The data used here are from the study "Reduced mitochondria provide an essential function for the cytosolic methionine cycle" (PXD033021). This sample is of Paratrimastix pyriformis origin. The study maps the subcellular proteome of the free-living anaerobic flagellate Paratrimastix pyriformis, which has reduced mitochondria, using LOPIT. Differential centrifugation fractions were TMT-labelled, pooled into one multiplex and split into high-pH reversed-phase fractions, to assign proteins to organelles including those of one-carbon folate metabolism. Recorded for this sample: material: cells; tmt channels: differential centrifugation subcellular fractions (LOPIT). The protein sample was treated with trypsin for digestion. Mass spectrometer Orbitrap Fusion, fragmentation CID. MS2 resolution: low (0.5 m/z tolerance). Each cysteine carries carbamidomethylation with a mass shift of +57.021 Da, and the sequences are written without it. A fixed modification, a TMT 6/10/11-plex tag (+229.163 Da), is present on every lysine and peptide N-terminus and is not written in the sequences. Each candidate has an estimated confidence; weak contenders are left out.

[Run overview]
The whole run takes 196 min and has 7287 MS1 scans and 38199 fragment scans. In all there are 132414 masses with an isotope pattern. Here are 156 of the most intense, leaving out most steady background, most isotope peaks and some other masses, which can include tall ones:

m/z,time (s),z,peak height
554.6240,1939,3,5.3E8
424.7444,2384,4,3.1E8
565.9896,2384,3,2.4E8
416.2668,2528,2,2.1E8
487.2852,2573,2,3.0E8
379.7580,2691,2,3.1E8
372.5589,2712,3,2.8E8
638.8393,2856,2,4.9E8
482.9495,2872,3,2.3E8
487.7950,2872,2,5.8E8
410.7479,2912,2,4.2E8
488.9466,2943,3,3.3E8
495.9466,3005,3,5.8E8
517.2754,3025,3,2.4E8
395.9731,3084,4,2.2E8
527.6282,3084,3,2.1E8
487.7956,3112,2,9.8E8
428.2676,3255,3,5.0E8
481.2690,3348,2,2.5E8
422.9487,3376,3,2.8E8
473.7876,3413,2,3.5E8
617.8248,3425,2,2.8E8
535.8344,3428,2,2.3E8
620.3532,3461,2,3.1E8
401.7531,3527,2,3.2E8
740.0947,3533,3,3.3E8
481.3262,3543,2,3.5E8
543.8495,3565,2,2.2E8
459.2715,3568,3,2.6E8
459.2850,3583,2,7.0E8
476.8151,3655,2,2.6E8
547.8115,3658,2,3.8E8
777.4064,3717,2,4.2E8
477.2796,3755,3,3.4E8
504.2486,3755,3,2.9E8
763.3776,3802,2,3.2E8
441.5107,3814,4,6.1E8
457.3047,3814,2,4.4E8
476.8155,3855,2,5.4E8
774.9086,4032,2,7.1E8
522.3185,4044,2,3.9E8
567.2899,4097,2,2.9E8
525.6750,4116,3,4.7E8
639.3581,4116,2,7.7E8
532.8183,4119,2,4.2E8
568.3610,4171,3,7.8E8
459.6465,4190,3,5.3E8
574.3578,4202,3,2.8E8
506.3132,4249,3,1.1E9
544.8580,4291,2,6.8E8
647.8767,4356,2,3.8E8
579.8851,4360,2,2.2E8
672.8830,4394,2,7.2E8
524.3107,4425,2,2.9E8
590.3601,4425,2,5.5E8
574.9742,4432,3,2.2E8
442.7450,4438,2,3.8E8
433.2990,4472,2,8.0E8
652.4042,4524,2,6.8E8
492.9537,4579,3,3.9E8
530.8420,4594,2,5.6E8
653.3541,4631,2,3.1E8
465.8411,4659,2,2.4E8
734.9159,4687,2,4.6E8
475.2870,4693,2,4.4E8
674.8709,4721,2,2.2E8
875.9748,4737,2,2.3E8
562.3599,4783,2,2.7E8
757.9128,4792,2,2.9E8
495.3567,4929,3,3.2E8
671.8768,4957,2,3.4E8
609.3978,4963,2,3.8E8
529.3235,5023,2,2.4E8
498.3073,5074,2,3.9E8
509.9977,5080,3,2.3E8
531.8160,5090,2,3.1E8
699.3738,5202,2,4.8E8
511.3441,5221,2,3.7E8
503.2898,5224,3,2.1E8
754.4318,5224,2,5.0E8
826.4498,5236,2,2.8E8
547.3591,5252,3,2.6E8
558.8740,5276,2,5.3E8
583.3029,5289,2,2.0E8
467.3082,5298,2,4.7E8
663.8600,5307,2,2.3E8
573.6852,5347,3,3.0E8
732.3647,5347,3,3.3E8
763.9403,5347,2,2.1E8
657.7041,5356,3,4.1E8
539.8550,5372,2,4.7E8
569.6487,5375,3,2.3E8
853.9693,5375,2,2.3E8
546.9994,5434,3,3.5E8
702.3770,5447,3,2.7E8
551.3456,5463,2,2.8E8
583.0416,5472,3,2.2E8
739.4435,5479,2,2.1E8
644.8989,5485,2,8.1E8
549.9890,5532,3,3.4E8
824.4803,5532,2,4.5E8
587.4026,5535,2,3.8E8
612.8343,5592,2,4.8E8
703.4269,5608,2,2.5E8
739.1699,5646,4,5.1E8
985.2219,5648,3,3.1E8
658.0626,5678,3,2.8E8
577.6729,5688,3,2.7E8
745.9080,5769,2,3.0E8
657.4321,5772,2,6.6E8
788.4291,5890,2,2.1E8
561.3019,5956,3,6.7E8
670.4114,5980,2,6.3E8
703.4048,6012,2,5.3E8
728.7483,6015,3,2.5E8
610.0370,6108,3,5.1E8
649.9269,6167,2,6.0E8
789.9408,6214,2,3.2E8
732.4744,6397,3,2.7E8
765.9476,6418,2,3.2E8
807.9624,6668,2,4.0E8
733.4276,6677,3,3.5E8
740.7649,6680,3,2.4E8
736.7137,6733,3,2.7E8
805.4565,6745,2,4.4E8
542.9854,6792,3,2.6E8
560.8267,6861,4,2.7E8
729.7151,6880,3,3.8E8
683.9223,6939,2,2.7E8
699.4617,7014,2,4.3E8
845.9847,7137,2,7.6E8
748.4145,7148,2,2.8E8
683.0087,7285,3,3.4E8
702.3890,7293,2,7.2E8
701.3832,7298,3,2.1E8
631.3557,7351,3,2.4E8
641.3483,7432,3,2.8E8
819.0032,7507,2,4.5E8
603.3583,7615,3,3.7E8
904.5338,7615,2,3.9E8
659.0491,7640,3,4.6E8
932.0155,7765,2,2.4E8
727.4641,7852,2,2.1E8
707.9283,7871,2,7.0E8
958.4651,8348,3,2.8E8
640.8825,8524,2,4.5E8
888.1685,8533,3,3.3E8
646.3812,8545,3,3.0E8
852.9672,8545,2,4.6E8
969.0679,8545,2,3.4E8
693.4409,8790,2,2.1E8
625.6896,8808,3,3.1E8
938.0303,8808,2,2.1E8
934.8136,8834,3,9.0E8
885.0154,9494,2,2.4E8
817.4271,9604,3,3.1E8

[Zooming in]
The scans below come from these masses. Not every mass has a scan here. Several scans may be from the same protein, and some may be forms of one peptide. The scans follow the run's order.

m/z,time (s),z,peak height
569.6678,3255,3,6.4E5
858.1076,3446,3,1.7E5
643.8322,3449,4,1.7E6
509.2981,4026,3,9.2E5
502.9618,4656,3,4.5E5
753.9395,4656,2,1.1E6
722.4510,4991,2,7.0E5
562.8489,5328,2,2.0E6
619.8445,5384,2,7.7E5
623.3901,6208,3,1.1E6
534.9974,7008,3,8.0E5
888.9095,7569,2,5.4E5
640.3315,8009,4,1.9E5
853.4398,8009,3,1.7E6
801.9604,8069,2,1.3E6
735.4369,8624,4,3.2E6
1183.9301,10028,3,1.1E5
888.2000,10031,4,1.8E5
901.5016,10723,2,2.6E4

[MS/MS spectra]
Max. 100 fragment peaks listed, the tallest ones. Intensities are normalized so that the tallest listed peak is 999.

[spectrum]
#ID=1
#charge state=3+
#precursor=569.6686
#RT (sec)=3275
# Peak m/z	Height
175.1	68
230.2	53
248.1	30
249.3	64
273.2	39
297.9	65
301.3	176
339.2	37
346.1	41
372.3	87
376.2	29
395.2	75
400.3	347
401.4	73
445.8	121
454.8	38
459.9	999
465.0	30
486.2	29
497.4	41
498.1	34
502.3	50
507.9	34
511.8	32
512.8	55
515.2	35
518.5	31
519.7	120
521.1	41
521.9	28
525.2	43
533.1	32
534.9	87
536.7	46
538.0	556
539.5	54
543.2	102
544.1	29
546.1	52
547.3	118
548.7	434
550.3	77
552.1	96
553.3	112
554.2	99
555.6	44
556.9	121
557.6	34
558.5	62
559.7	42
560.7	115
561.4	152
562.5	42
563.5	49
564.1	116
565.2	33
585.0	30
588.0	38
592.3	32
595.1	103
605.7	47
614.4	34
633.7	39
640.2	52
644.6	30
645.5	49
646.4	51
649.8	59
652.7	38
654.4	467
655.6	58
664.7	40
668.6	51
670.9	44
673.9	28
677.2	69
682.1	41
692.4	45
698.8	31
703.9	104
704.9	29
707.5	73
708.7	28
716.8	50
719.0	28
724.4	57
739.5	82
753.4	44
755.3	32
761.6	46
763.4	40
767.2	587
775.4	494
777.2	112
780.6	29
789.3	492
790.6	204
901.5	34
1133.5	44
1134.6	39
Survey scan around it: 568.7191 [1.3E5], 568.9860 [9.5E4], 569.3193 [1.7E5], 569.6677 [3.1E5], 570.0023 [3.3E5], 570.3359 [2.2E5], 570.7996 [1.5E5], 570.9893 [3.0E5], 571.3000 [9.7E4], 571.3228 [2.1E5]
Explained peaks: y1 at 175.1 | y5 at 595.1 | y6 at 692.4 | y7 at 789.3 | y13++ at 703.9 | b1 at 301.3 | b2 at 400.3 | b3 at 497.4 | b7++ at 459.9 | b9++ at 556.9 | b13++ at 767.2 | a1 at 273.2 | a2 at 372.3 | y12++ or b11++ at 654.4 | b2 13C at 401.4
Best match: AVPPPARPPPPPER
Est. probability: 0.99

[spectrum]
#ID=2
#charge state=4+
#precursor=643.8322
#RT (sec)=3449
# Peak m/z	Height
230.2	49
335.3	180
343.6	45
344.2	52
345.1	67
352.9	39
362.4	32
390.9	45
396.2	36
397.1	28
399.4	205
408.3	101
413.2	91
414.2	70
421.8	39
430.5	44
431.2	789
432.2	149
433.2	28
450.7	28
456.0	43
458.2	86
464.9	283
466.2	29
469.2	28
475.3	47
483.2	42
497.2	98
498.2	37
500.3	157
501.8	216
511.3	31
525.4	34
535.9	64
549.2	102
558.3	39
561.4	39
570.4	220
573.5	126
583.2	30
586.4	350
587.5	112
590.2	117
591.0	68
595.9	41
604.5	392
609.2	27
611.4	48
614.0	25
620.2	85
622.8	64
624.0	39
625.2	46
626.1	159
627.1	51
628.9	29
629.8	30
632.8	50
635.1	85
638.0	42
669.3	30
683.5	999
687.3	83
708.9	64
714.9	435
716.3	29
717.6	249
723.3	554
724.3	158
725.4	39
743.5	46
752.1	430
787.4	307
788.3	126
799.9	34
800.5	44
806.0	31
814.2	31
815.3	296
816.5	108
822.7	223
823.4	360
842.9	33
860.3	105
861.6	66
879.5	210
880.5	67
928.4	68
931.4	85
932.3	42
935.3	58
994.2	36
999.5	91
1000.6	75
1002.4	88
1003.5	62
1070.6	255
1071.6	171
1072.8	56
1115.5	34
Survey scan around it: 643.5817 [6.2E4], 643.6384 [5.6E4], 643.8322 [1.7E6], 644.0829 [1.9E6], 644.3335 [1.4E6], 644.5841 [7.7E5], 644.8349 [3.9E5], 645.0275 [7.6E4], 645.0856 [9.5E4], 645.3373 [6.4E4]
Explained peaks: y3 at 431.2 | y9++ at 570.4 | y10++ at 635.1 | y11++ at 683.5 | y12++ at 752.1 | y12+++ at 501.8 | y13++ at 787.4 | y14++ at 822.7 | y14+++ at 549.2 | y15++ at 879.5 | b1 at 345.1 | b2 at 458.2 | b3 at 586.4 | b4 at 687.3 | b5 at 815.3 | b6 at 928.4 | b6++ at 464.9 | b7 at 999.5 | b8 at 1070.6 | b9++ at 604.5 | b11++ at 717.6 | b13+++ at 573.5 | b17+++ at 714.9 | y3-H2O at 413.2 | a3 at 558.3 | y3 13C at 432.2 | b3 13C at 587.5 | b5 13C at 816.5
Best match: DLQTQLAAHPEQRPDPDQQR
Est. probability: 0.99

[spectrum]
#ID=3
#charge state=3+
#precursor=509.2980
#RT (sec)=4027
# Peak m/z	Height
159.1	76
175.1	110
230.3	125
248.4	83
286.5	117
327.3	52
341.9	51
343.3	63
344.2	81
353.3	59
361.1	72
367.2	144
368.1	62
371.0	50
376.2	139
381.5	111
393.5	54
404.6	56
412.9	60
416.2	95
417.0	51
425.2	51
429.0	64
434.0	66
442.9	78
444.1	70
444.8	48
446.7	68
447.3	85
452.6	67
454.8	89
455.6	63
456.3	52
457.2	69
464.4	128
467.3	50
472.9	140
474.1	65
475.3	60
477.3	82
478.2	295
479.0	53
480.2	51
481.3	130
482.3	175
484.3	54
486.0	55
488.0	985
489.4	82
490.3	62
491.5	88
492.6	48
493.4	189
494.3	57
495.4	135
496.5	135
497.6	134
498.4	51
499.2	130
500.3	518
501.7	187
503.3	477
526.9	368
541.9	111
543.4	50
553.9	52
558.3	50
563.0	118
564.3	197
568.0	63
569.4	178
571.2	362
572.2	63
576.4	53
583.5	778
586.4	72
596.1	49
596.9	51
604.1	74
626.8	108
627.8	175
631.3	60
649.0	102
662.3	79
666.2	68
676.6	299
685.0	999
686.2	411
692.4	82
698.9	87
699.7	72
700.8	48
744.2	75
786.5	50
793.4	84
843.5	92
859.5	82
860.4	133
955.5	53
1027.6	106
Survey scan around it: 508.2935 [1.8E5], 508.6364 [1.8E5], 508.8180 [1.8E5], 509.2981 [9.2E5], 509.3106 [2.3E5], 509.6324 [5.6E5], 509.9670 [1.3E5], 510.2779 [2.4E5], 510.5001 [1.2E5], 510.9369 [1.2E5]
Explained peaks: y1 at 175.1 | y2 at 361.1 | y4 at 571.2 | y7 at 786.5 | y8 at 843.5 | y10 at 1027.6 | b2 at 499.2 | b7++ at 442.9 | b8 at 955.5 | b8++ at 478.2 | b9++ at 526.9 | b10++ at 583.5 | b11++ at 676.6 | y2-NH3 at 344.2 | b2-H2O at 481.3 | b2-NH3 at 482.3 | parent-H2O+++ at 503.3 | immonium W at 159.1 | y4 13C at 572.2
Best match: LRPSGGSAPIWR
Est. probability: 0.99

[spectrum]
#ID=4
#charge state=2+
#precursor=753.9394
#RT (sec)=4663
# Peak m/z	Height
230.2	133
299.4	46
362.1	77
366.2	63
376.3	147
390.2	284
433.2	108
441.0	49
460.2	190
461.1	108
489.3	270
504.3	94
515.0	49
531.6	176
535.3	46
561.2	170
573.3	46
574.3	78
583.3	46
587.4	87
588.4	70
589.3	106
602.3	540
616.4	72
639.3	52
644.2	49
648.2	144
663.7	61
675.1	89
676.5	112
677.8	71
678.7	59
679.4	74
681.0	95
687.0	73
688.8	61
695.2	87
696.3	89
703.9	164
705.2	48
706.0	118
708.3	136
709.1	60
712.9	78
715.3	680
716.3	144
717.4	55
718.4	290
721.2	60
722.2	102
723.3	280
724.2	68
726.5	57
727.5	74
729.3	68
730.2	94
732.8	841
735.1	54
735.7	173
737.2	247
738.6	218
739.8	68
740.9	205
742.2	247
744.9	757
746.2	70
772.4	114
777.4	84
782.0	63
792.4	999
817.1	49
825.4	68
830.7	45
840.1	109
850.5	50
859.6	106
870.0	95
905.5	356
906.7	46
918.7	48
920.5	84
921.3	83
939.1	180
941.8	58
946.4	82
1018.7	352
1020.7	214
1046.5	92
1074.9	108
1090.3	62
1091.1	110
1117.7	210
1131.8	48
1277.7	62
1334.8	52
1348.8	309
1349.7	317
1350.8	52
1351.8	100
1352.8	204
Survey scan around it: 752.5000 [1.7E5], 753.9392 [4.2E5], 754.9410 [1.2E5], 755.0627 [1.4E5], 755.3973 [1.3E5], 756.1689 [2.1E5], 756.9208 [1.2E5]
Explained peaks: y1 at 376.3 | y2 at 433.2 | y3 at 504.3 | y5 at 648.2 | y7 at 792.4 | y8 at 905.5 | y9 at 1018.7 | y10 at 1117.7 | b1 at 390.2 | b2 at 489.3 | b3 at 602.3 | b4 at 715.3 | b5 at 772.4 | b6 at 859.6 | b7 at 946.4 | y6-NH3 at 718.4 | a1 at 362.1 | a3 at 574.3 | parent-H2O++ at 744.9 | b4 13C at 716.3 | y8 13C at 906.7
Best match: CVLIGSSGAGK
Est. probability: 0.99

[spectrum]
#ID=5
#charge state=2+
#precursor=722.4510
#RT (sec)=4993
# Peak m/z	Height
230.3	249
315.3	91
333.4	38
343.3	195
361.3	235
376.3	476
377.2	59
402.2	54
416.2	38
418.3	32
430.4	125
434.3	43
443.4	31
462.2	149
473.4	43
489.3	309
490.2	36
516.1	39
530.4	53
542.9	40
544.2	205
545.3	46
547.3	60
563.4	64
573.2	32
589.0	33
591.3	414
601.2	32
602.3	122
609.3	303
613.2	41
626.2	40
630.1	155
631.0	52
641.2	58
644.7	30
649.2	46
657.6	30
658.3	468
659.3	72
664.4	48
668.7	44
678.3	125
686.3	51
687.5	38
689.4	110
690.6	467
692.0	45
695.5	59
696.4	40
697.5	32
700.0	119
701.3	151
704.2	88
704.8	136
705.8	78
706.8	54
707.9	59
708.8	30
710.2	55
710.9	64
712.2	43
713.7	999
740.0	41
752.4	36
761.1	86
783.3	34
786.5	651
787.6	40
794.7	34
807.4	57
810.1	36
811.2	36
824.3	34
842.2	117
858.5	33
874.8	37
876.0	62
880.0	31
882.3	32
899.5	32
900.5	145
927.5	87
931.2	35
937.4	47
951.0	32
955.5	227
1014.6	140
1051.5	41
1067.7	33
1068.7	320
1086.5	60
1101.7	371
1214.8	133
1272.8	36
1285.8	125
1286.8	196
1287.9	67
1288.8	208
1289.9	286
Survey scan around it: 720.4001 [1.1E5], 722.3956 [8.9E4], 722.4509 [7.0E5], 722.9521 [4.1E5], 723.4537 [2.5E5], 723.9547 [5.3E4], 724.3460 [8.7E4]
Explained peaks: y1 at 376.3 | y2 at 489.3 | y3 at 602.3 | y4 at 689.4 | y5 at 786.5 | y6 at 900.5 | y7 at 1014.6 | y8 at 1101.7 | b1 at 343.3 | b2 at 430.4 | b3 at 544.2 | b4 at 658.3 | b6 at 842.2 | b7 at 955.5 | b8 at 1068.7 | b7-H2O at 937.4 | a1 at 315.3 | a2 at 402.2 | a7 at 927.5 | parent-H2O++ at 713.7 | y1 13C at 377.2 | y2 13C at 490.2 | b3 13C at 545.3 | b4 13C at 659.3 | y5 13C at 787.6
Best match: LSNNPSIIK
Est. probability: 0.99

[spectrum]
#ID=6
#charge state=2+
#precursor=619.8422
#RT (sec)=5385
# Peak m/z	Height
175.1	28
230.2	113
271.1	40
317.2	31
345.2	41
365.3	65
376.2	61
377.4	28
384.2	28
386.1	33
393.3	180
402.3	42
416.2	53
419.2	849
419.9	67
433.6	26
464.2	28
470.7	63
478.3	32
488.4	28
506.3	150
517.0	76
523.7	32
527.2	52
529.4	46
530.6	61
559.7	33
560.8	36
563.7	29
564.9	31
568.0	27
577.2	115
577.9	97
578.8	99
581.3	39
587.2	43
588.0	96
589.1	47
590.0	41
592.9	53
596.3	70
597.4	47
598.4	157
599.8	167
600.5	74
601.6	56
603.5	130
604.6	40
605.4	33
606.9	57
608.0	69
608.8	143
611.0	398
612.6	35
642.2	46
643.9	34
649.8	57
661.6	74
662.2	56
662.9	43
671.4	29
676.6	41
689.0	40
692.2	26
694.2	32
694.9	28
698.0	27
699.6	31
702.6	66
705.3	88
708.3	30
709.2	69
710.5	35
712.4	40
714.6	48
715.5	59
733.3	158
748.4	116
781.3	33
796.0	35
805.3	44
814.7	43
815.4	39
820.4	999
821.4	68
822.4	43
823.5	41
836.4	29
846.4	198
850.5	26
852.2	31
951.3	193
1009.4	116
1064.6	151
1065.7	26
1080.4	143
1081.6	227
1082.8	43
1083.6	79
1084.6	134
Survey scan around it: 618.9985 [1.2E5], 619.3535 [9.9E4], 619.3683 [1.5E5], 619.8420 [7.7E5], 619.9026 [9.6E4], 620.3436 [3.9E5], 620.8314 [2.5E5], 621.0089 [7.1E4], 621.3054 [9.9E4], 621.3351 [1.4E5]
Explained peaks: y1 at 175.1 | y3 at 419.2 | y5 at 662.2 | y6 at 733.3 | y7 at 846.4 | b1 at 393.3 | b2 at 506.3 | b4 at 705.3 | b5 at 820.4 | b6 at 951.3 | b7 at 1064.6 | y2-NH3 at 271.1 | b2-H2O at 488.4 | a1 at 365.3 | a2 at 478.3 | parent-H2O++ at 611.0 | b5 13C at 821.4 | b7 13C at 1065.7
Best match: YLAQDMLR
Est. probability: 0.99

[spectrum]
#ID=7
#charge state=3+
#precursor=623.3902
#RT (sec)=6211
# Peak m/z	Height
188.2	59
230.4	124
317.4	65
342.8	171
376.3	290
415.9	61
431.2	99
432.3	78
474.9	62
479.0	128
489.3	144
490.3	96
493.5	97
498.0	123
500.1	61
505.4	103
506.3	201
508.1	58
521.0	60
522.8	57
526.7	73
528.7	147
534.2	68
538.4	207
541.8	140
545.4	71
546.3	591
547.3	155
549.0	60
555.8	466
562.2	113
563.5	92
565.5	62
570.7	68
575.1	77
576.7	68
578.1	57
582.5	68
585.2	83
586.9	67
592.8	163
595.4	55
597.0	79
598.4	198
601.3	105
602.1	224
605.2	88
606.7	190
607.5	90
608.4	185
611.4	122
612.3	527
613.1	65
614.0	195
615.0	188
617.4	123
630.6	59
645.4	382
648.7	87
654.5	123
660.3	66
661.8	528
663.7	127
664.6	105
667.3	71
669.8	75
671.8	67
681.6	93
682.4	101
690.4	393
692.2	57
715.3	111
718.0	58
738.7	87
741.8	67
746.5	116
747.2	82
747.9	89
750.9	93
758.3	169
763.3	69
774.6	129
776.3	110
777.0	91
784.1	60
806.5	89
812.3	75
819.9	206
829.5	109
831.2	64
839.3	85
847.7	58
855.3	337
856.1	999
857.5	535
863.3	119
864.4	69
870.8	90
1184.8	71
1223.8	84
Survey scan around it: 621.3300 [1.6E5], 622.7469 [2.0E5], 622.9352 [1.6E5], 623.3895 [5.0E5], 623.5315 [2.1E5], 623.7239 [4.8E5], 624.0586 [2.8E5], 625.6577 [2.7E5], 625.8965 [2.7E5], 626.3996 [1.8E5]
Explained peaks: y1 at 376.3 | y2 at 489.3 | y3 at 546.3 | y4 at 645.4 | y6 at 857.5 | y9 at 1184.8 | y9++ at 592.8 | y12++ at 747.9 | y13++ at 776.3 | b3 at 431.2 | b5++ at 342.8 | b8++ at 506.3 | b9++ at 555.8 | b10 at 1223.8 | b10++ at 612.3 | b11++ at 661.8 | b12++ at 690.4 | b13++ at 747.2 | b5-NH3 at 667.3 | parent-H2O+++ at 617.4 | y3 13C at 547.3
Best match: SGGPRPVMVLVGLK
Est. probability: 0.99

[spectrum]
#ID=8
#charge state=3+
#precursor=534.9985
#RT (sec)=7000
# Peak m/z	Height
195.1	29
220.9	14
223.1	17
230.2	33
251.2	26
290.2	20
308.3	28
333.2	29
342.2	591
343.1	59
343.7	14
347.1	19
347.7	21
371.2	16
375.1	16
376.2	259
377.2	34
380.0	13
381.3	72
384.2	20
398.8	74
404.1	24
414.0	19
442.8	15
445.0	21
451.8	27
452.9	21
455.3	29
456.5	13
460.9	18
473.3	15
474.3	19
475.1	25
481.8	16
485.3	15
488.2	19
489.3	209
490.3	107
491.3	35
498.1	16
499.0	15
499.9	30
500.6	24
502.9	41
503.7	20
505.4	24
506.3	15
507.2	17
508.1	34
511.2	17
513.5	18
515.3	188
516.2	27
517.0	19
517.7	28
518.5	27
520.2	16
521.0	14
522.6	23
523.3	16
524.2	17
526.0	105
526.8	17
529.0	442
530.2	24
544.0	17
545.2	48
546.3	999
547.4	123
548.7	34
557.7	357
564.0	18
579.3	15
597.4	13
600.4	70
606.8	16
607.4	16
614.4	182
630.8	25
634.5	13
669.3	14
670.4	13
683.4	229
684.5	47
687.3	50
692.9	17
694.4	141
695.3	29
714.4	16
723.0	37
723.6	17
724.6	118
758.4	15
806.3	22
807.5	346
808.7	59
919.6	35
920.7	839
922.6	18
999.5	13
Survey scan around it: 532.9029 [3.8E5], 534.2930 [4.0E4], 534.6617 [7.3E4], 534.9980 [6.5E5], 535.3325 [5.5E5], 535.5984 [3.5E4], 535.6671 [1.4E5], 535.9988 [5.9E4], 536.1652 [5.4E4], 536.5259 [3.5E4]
Explained peaks: y1 at 376.2 | y2 at 489.3 | y3 at 546.3 | y4 at 683.4 | y4++ at 342.2 | y5++ at 398.8 | y6++ at 455.3 | y9++ at 630.8 | b4 at 694.4 | b5 at 807.5 | b6 at 920.7 | b8++ at 557.7 | b9++ at 614.4 | parent-H2O+++ at 529.0 | y1 13C at 377.2 | y3 13C at 547.4 | y4 13C at 684.5 | b4 13C at 695.3 | b5 13C at 808.7
Best match: LMYGLLHGLK
Est. probability: 0.99

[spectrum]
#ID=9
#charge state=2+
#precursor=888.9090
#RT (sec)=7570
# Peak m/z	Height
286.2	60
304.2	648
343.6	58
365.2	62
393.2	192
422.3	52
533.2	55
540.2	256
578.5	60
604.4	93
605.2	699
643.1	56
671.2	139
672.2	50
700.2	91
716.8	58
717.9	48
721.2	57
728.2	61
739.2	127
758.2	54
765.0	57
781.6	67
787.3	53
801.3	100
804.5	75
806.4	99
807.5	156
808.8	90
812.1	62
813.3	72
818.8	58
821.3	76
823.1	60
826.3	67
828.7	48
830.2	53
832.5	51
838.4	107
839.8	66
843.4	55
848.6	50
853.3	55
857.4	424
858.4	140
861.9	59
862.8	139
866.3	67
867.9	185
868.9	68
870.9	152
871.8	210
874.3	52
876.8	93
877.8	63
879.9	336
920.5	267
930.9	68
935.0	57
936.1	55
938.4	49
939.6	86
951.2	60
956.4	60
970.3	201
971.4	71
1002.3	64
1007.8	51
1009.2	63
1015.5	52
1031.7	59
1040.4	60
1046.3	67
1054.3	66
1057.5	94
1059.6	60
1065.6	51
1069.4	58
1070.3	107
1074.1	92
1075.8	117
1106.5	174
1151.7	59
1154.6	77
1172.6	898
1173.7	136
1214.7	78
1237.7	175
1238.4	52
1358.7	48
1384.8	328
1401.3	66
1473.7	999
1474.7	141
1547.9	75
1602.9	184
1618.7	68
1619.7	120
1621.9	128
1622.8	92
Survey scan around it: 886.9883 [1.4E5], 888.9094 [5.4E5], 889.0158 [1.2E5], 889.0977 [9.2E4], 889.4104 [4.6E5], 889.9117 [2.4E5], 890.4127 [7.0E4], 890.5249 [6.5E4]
Explained peaks: none made
Best match: no reliable match

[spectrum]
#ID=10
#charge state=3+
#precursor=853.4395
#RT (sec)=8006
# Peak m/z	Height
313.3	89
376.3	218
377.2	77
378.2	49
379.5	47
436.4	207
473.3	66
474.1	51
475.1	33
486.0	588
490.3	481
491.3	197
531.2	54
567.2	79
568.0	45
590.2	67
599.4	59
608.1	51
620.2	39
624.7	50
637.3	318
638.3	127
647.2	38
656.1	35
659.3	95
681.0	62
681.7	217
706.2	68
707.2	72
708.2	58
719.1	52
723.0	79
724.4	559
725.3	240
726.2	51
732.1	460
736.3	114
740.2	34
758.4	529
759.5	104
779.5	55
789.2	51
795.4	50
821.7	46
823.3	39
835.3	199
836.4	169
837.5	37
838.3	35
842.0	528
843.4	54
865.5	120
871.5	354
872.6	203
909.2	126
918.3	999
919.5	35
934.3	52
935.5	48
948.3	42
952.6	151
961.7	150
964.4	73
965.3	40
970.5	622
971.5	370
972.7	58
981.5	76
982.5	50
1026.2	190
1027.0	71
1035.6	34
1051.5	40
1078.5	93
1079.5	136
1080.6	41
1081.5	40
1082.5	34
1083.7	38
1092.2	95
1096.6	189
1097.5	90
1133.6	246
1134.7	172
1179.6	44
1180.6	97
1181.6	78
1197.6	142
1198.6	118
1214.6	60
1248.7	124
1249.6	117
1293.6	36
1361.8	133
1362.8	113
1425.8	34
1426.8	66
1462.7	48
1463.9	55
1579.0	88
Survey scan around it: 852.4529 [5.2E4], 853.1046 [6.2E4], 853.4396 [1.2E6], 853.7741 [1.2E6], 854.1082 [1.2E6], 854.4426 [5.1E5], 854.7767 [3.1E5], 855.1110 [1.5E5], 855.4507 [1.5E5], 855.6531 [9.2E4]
Explained peaks: y1 at 376.3 | y2 at 490.3 | y3 at 637.3 | y4 at 724.4 | y6 at 981.5 | y7 at 1096.6 | y8 at 1197.6 | y8++ at 599.4 | y10 at 1425.8 | b3 at 531.2 | b5 at 659.3 | b6 at 758.4 | b7 at 871.5 | b7++ at 436.4 | b8 at 970.5 | b8++ at 486.0 | b9 at 1133.6 | b9++ at 567.2 | b10 at 1248.7 | b11 at 1361.8 | b11++ at 681.7 | b12 at 1462.7 | b12++ at 732.1 | b15++ at 918.3 | b16++ at 961.7 | b18++ at 1092.2 | y2-NH3 at 473.3 | y7-H2O at 1078.5 | y7-NH3 at 1079.5 | y8-H2O at 1179.6 | y8-NH3 at 1180.6 | y9-NH3 at 1293.6 | b15-H2O++ at 909.2 | b17-H2O++ at 1026.2 | a7 at 843.4 | b16-H2O++ or b8-H2O at 952.6 | y1 13C at 377.2 | y2 13C at 491.3 | y3 13C at 638.3 | y4 13C at 725.3 | b6 13C at 759.5 | b7 13C at 872.6 | b8 13C at 971.5 | y6 13C at 982.5 | y7-NH3 13C at 1080.6 | y7 13C at 1097.5 | b9 13C at 1134.7 | y8-NH3 13C at 1181.6 | y8 13C at 1198.6 | b10 13C at 1249.6 | b11 13C at 1362.8 | b12 13C at 1463.9
Best match: DAN(deam)GAVLVYDITDQESFNK
Est. probability: 0.95

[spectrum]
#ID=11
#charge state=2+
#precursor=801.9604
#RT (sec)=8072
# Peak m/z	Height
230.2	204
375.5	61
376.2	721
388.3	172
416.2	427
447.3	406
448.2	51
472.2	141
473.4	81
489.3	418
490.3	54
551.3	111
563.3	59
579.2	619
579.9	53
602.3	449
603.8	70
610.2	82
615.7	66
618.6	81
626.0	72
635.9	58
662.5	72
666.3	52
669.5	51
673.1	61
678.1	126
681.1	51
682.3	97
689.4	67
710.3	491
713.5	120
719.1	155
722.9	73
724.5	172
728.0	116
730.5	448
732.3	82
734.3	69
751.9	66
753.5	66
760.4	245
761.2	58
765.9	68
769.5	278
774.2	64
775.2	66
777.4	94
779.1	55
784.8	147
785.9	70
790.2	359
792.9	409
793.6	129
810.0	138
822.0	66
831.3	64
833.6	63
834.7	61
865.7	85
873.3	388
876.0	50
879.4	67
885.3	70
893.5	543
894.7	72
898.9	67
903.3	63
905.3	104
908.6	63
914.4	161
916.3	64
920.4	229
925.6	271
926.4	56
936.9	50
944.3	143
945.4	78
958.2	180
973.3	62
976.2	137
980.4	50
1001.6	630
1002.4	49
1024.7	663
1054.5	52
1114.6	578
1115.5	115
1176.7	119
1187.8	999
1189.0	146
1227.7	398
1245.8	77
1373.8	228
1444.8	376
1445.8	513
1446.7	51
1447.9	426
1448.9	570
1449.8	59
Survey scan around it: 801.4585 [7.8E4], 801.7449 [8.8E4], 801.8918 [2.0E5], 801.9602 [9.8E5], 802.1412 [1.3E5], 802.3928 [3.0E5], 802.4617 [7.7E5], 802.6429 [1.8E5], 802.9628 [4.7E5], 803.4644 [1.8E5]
Explained peaks: y1 at 376.2 | y2 at 489.3 | y3 at 602.3 | y4 at 730.5 | y5 at 893.5 | y5++ at 447.3 | y6 at 1024.7 | y7 at 1187.8 | b1 at 416.2 | b2 at 579.2 | b3 at 710.3 | b4 at 873.3 | b5 at 1001.6 | b6 at 1114.6 | b7 at 1227.7 | y2-NH3 at 472.2 | y4-NH3 at 713.5 | a1 at 388.3 | a2 at 551.3 | a3 at 682.3 | parent-H2O++ at 792.9 | y2 13C at 490.3 | y5 13C at 894.7 | b5 13C at 1002.4 | b6 13C at 1115.5 | y7 13C at 1189.0
Best match: WYMYQLLK
Est. probability: 0.99

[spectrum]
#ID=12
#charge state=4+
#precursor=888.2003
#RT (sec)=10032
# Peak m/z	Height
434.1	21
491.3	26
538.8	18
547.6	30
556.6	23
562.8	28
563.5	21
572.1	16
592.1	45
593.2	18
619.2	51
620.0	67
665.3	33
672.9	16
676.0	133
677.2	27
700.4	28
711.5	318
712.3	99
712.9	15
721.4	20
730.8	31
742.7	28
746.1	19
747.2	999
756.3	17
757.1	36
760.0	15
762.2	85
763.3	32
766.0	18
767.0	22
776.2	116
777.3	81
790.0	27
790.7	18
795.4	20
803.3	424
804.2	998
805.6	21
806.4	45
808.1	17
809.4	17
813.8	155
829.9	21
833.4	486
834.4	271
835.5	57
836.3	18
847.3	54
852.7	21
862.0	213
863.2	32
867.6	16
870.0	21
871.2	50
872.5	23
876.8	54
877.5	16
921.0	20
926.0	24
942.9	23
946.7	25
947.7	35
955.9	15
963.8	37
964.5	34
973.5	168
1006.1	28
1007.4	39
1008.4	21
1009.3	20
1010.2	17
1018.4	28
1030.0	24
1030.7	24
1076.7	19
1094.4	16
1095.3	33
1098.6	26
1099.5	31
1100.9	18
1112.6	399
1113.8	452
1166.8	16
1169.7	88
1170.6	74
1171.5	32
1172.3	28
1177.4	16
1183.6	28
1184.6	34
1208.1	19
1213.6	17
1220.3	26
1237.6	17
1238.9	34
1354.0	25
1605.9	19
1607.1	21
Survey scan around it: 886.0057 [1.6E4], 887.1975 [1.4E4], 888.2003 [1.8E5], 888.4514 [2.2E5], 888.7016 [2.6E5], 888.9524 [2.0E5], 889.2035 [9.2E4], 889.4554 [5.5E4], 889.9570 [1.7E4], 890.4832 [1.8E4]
Explained peaks: y5 at 434.1 | y6 at 491.3 | y7 at 592.1 | y9 at 776.2 | y10 at 847.3 | y13 at 1112.6 | y14 at 1183.6 | b10++ at 676.0 | b11++ at 711.5 | b13++ at 803.3 | y7 13C at 593.2
Best match: DLTAYCNGLLAAIPAPDPAAAAAPPAAPSTGPSGSS
Est. probability: 0.90

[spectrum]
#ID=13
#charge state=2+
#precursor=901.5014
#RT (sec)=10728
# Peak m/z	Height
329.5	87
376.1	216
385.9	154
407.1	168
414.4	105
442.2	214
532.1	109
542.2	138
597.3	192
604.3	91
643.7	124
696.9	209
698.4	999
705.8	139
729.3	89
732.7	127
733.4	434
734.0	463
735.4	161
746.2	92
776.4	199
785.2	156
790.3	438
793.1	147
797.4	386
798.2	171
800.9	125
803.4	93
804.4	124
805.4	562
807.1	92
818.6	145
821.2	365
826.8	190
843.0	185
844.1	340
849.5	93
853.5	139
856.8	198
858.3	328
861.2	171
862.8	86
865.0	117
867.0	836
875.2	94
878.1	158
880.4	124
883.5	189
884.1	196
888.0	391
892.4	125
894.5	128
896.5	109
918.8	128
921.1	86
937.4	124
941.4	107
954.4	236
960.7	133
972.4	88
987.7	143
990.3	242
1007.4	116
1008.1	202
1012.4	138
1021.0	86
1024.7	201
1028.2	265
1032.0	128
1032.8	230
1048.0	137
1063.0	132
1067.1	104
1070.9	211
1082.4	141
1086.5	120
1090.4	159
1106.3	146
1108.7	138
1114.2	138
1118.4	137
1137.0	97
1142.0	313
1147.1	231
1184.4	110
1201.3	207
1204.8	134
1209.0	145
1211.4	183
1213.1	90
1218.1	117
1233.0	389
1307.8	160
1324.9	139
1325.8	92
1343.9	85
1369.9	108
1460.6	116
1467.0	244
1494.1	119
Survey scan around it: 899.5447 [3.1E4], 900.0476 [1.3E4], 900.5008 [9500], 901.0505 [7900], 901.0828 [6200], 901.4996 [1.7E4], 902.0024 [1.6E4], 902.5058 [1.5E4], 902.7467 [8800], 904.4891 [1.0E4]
Explained peaks: y8 at 790.3 | y10 at 1032.8 | b1 at 329.5 | b7 at 883.5 | b11 at 1324.9 | b13 at 1467.0 | b11 13C at 1325.8
Best match: VAAIGELEAQLAALGM(ox)
Est. probability: 0.55
Other candidates: another sequence or form (0.45)

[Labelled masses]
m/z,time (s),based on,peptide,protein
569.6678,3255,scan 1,AVPPPARPPPPPER,DDRGK domain (A0ABQ8UM71)
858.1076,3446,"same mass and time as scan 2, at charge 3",DLQTQLAAHPEQRPDPDQQR,WIBG Mago-binding domain-containing protein (A0ABQ8ULR1)
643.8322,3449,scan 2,DLQTQLAAHPEQRPDPDQQR,WIBG Mago-binding domain-containing protein (A0ABQ8ULR1)
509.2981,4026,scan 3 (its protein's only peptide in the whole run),LRPSGGSAPIWR,Uncharacterized protein (A0ABQ8UVH6) (rests on one peptide)
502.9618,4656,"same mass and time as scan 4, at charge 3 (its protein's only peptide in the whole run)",CVLIGSSGAGK,GTP-binding protein YPTM1 (A0ABQ8U6T4) (rests on one peptide)
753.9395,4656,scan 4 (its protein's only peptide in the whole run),CVLIGSSGAGK,GTP-binding protein YPTM1 (A0ABQ8U6T4) (rests on one peptide)
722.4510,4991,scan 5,LSNNPSIIK,MAPK/MAK/MRK overlapping kinase (A0ABQ8UVT8)
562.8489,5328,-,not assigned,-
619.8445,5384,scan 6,YLAQDMLR,Ras-related protein Rab-21 (A0ABQ8UM07)
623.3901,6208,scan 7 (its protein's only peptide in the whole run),SGGPRPVMVLVGLK,Uncharacterized protein (A0ABQ8UQC5) (rests on one peptide)
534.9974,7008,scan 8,LMYGLLHGLK,Trafficking protein particle complex subunit (A0ABQ8UUP9)
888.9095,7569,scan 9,not assigned,-
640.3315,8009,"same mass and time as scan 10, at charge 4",DAN(deam)GAVLVYDITDQESFNK,Ras-related protein Rab-21 (A0ABQ8UM07)
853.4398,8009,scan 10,DAN(deam)GAVLVYDITDQESFNK,Ras-related protein Rab-21 (A0ABQ8UM07)
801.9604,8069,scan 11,WYMYQLLK,MAPK/MAK/MRK overlapping kinase (A0ABQ8UVT8)
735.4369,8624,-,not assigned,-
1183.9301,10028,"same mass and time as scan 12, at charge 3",DLTAYCNGLLAAIPAPDPAAAAAPPAAPSTGPSGSS,DDRGK domain (A0ABQ8UM71)
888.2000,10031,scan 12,DLTAYCNGLLAAIPAPDPAAAAAPPAAPSTGPSGSS,DDRGK domain (A0ABQ8UM71)
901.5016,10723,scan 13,VAAIGELEAQLAALGM(ox) (uncertain),"WIBG Mago-binding domain-containing protein (A0ABQ8ULR1), if the peptide is right"

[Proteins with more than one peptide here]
- Scans 1 and 12: 2 peptides of DDRGK domain (PAPYR_3674, A0ABQ8UM71). These scans cover residues 52-65 and 278-313 of its 313 residues.
- Scans 5 and 11: 2 peptides of MAPK/MAK/MRK overlapping kinase (PAPYR_1548, A0ABQ8UVT8). These scans cover residues 57-65 and 107-114 of its 570 residues.
- Scans 6 and 10: 2 peptides of Ras-related protein Rab-21 (PAPYR_3603, A0ABQ8UM07). These scans cover residues 75-93 and 159-166 of its 200 residues.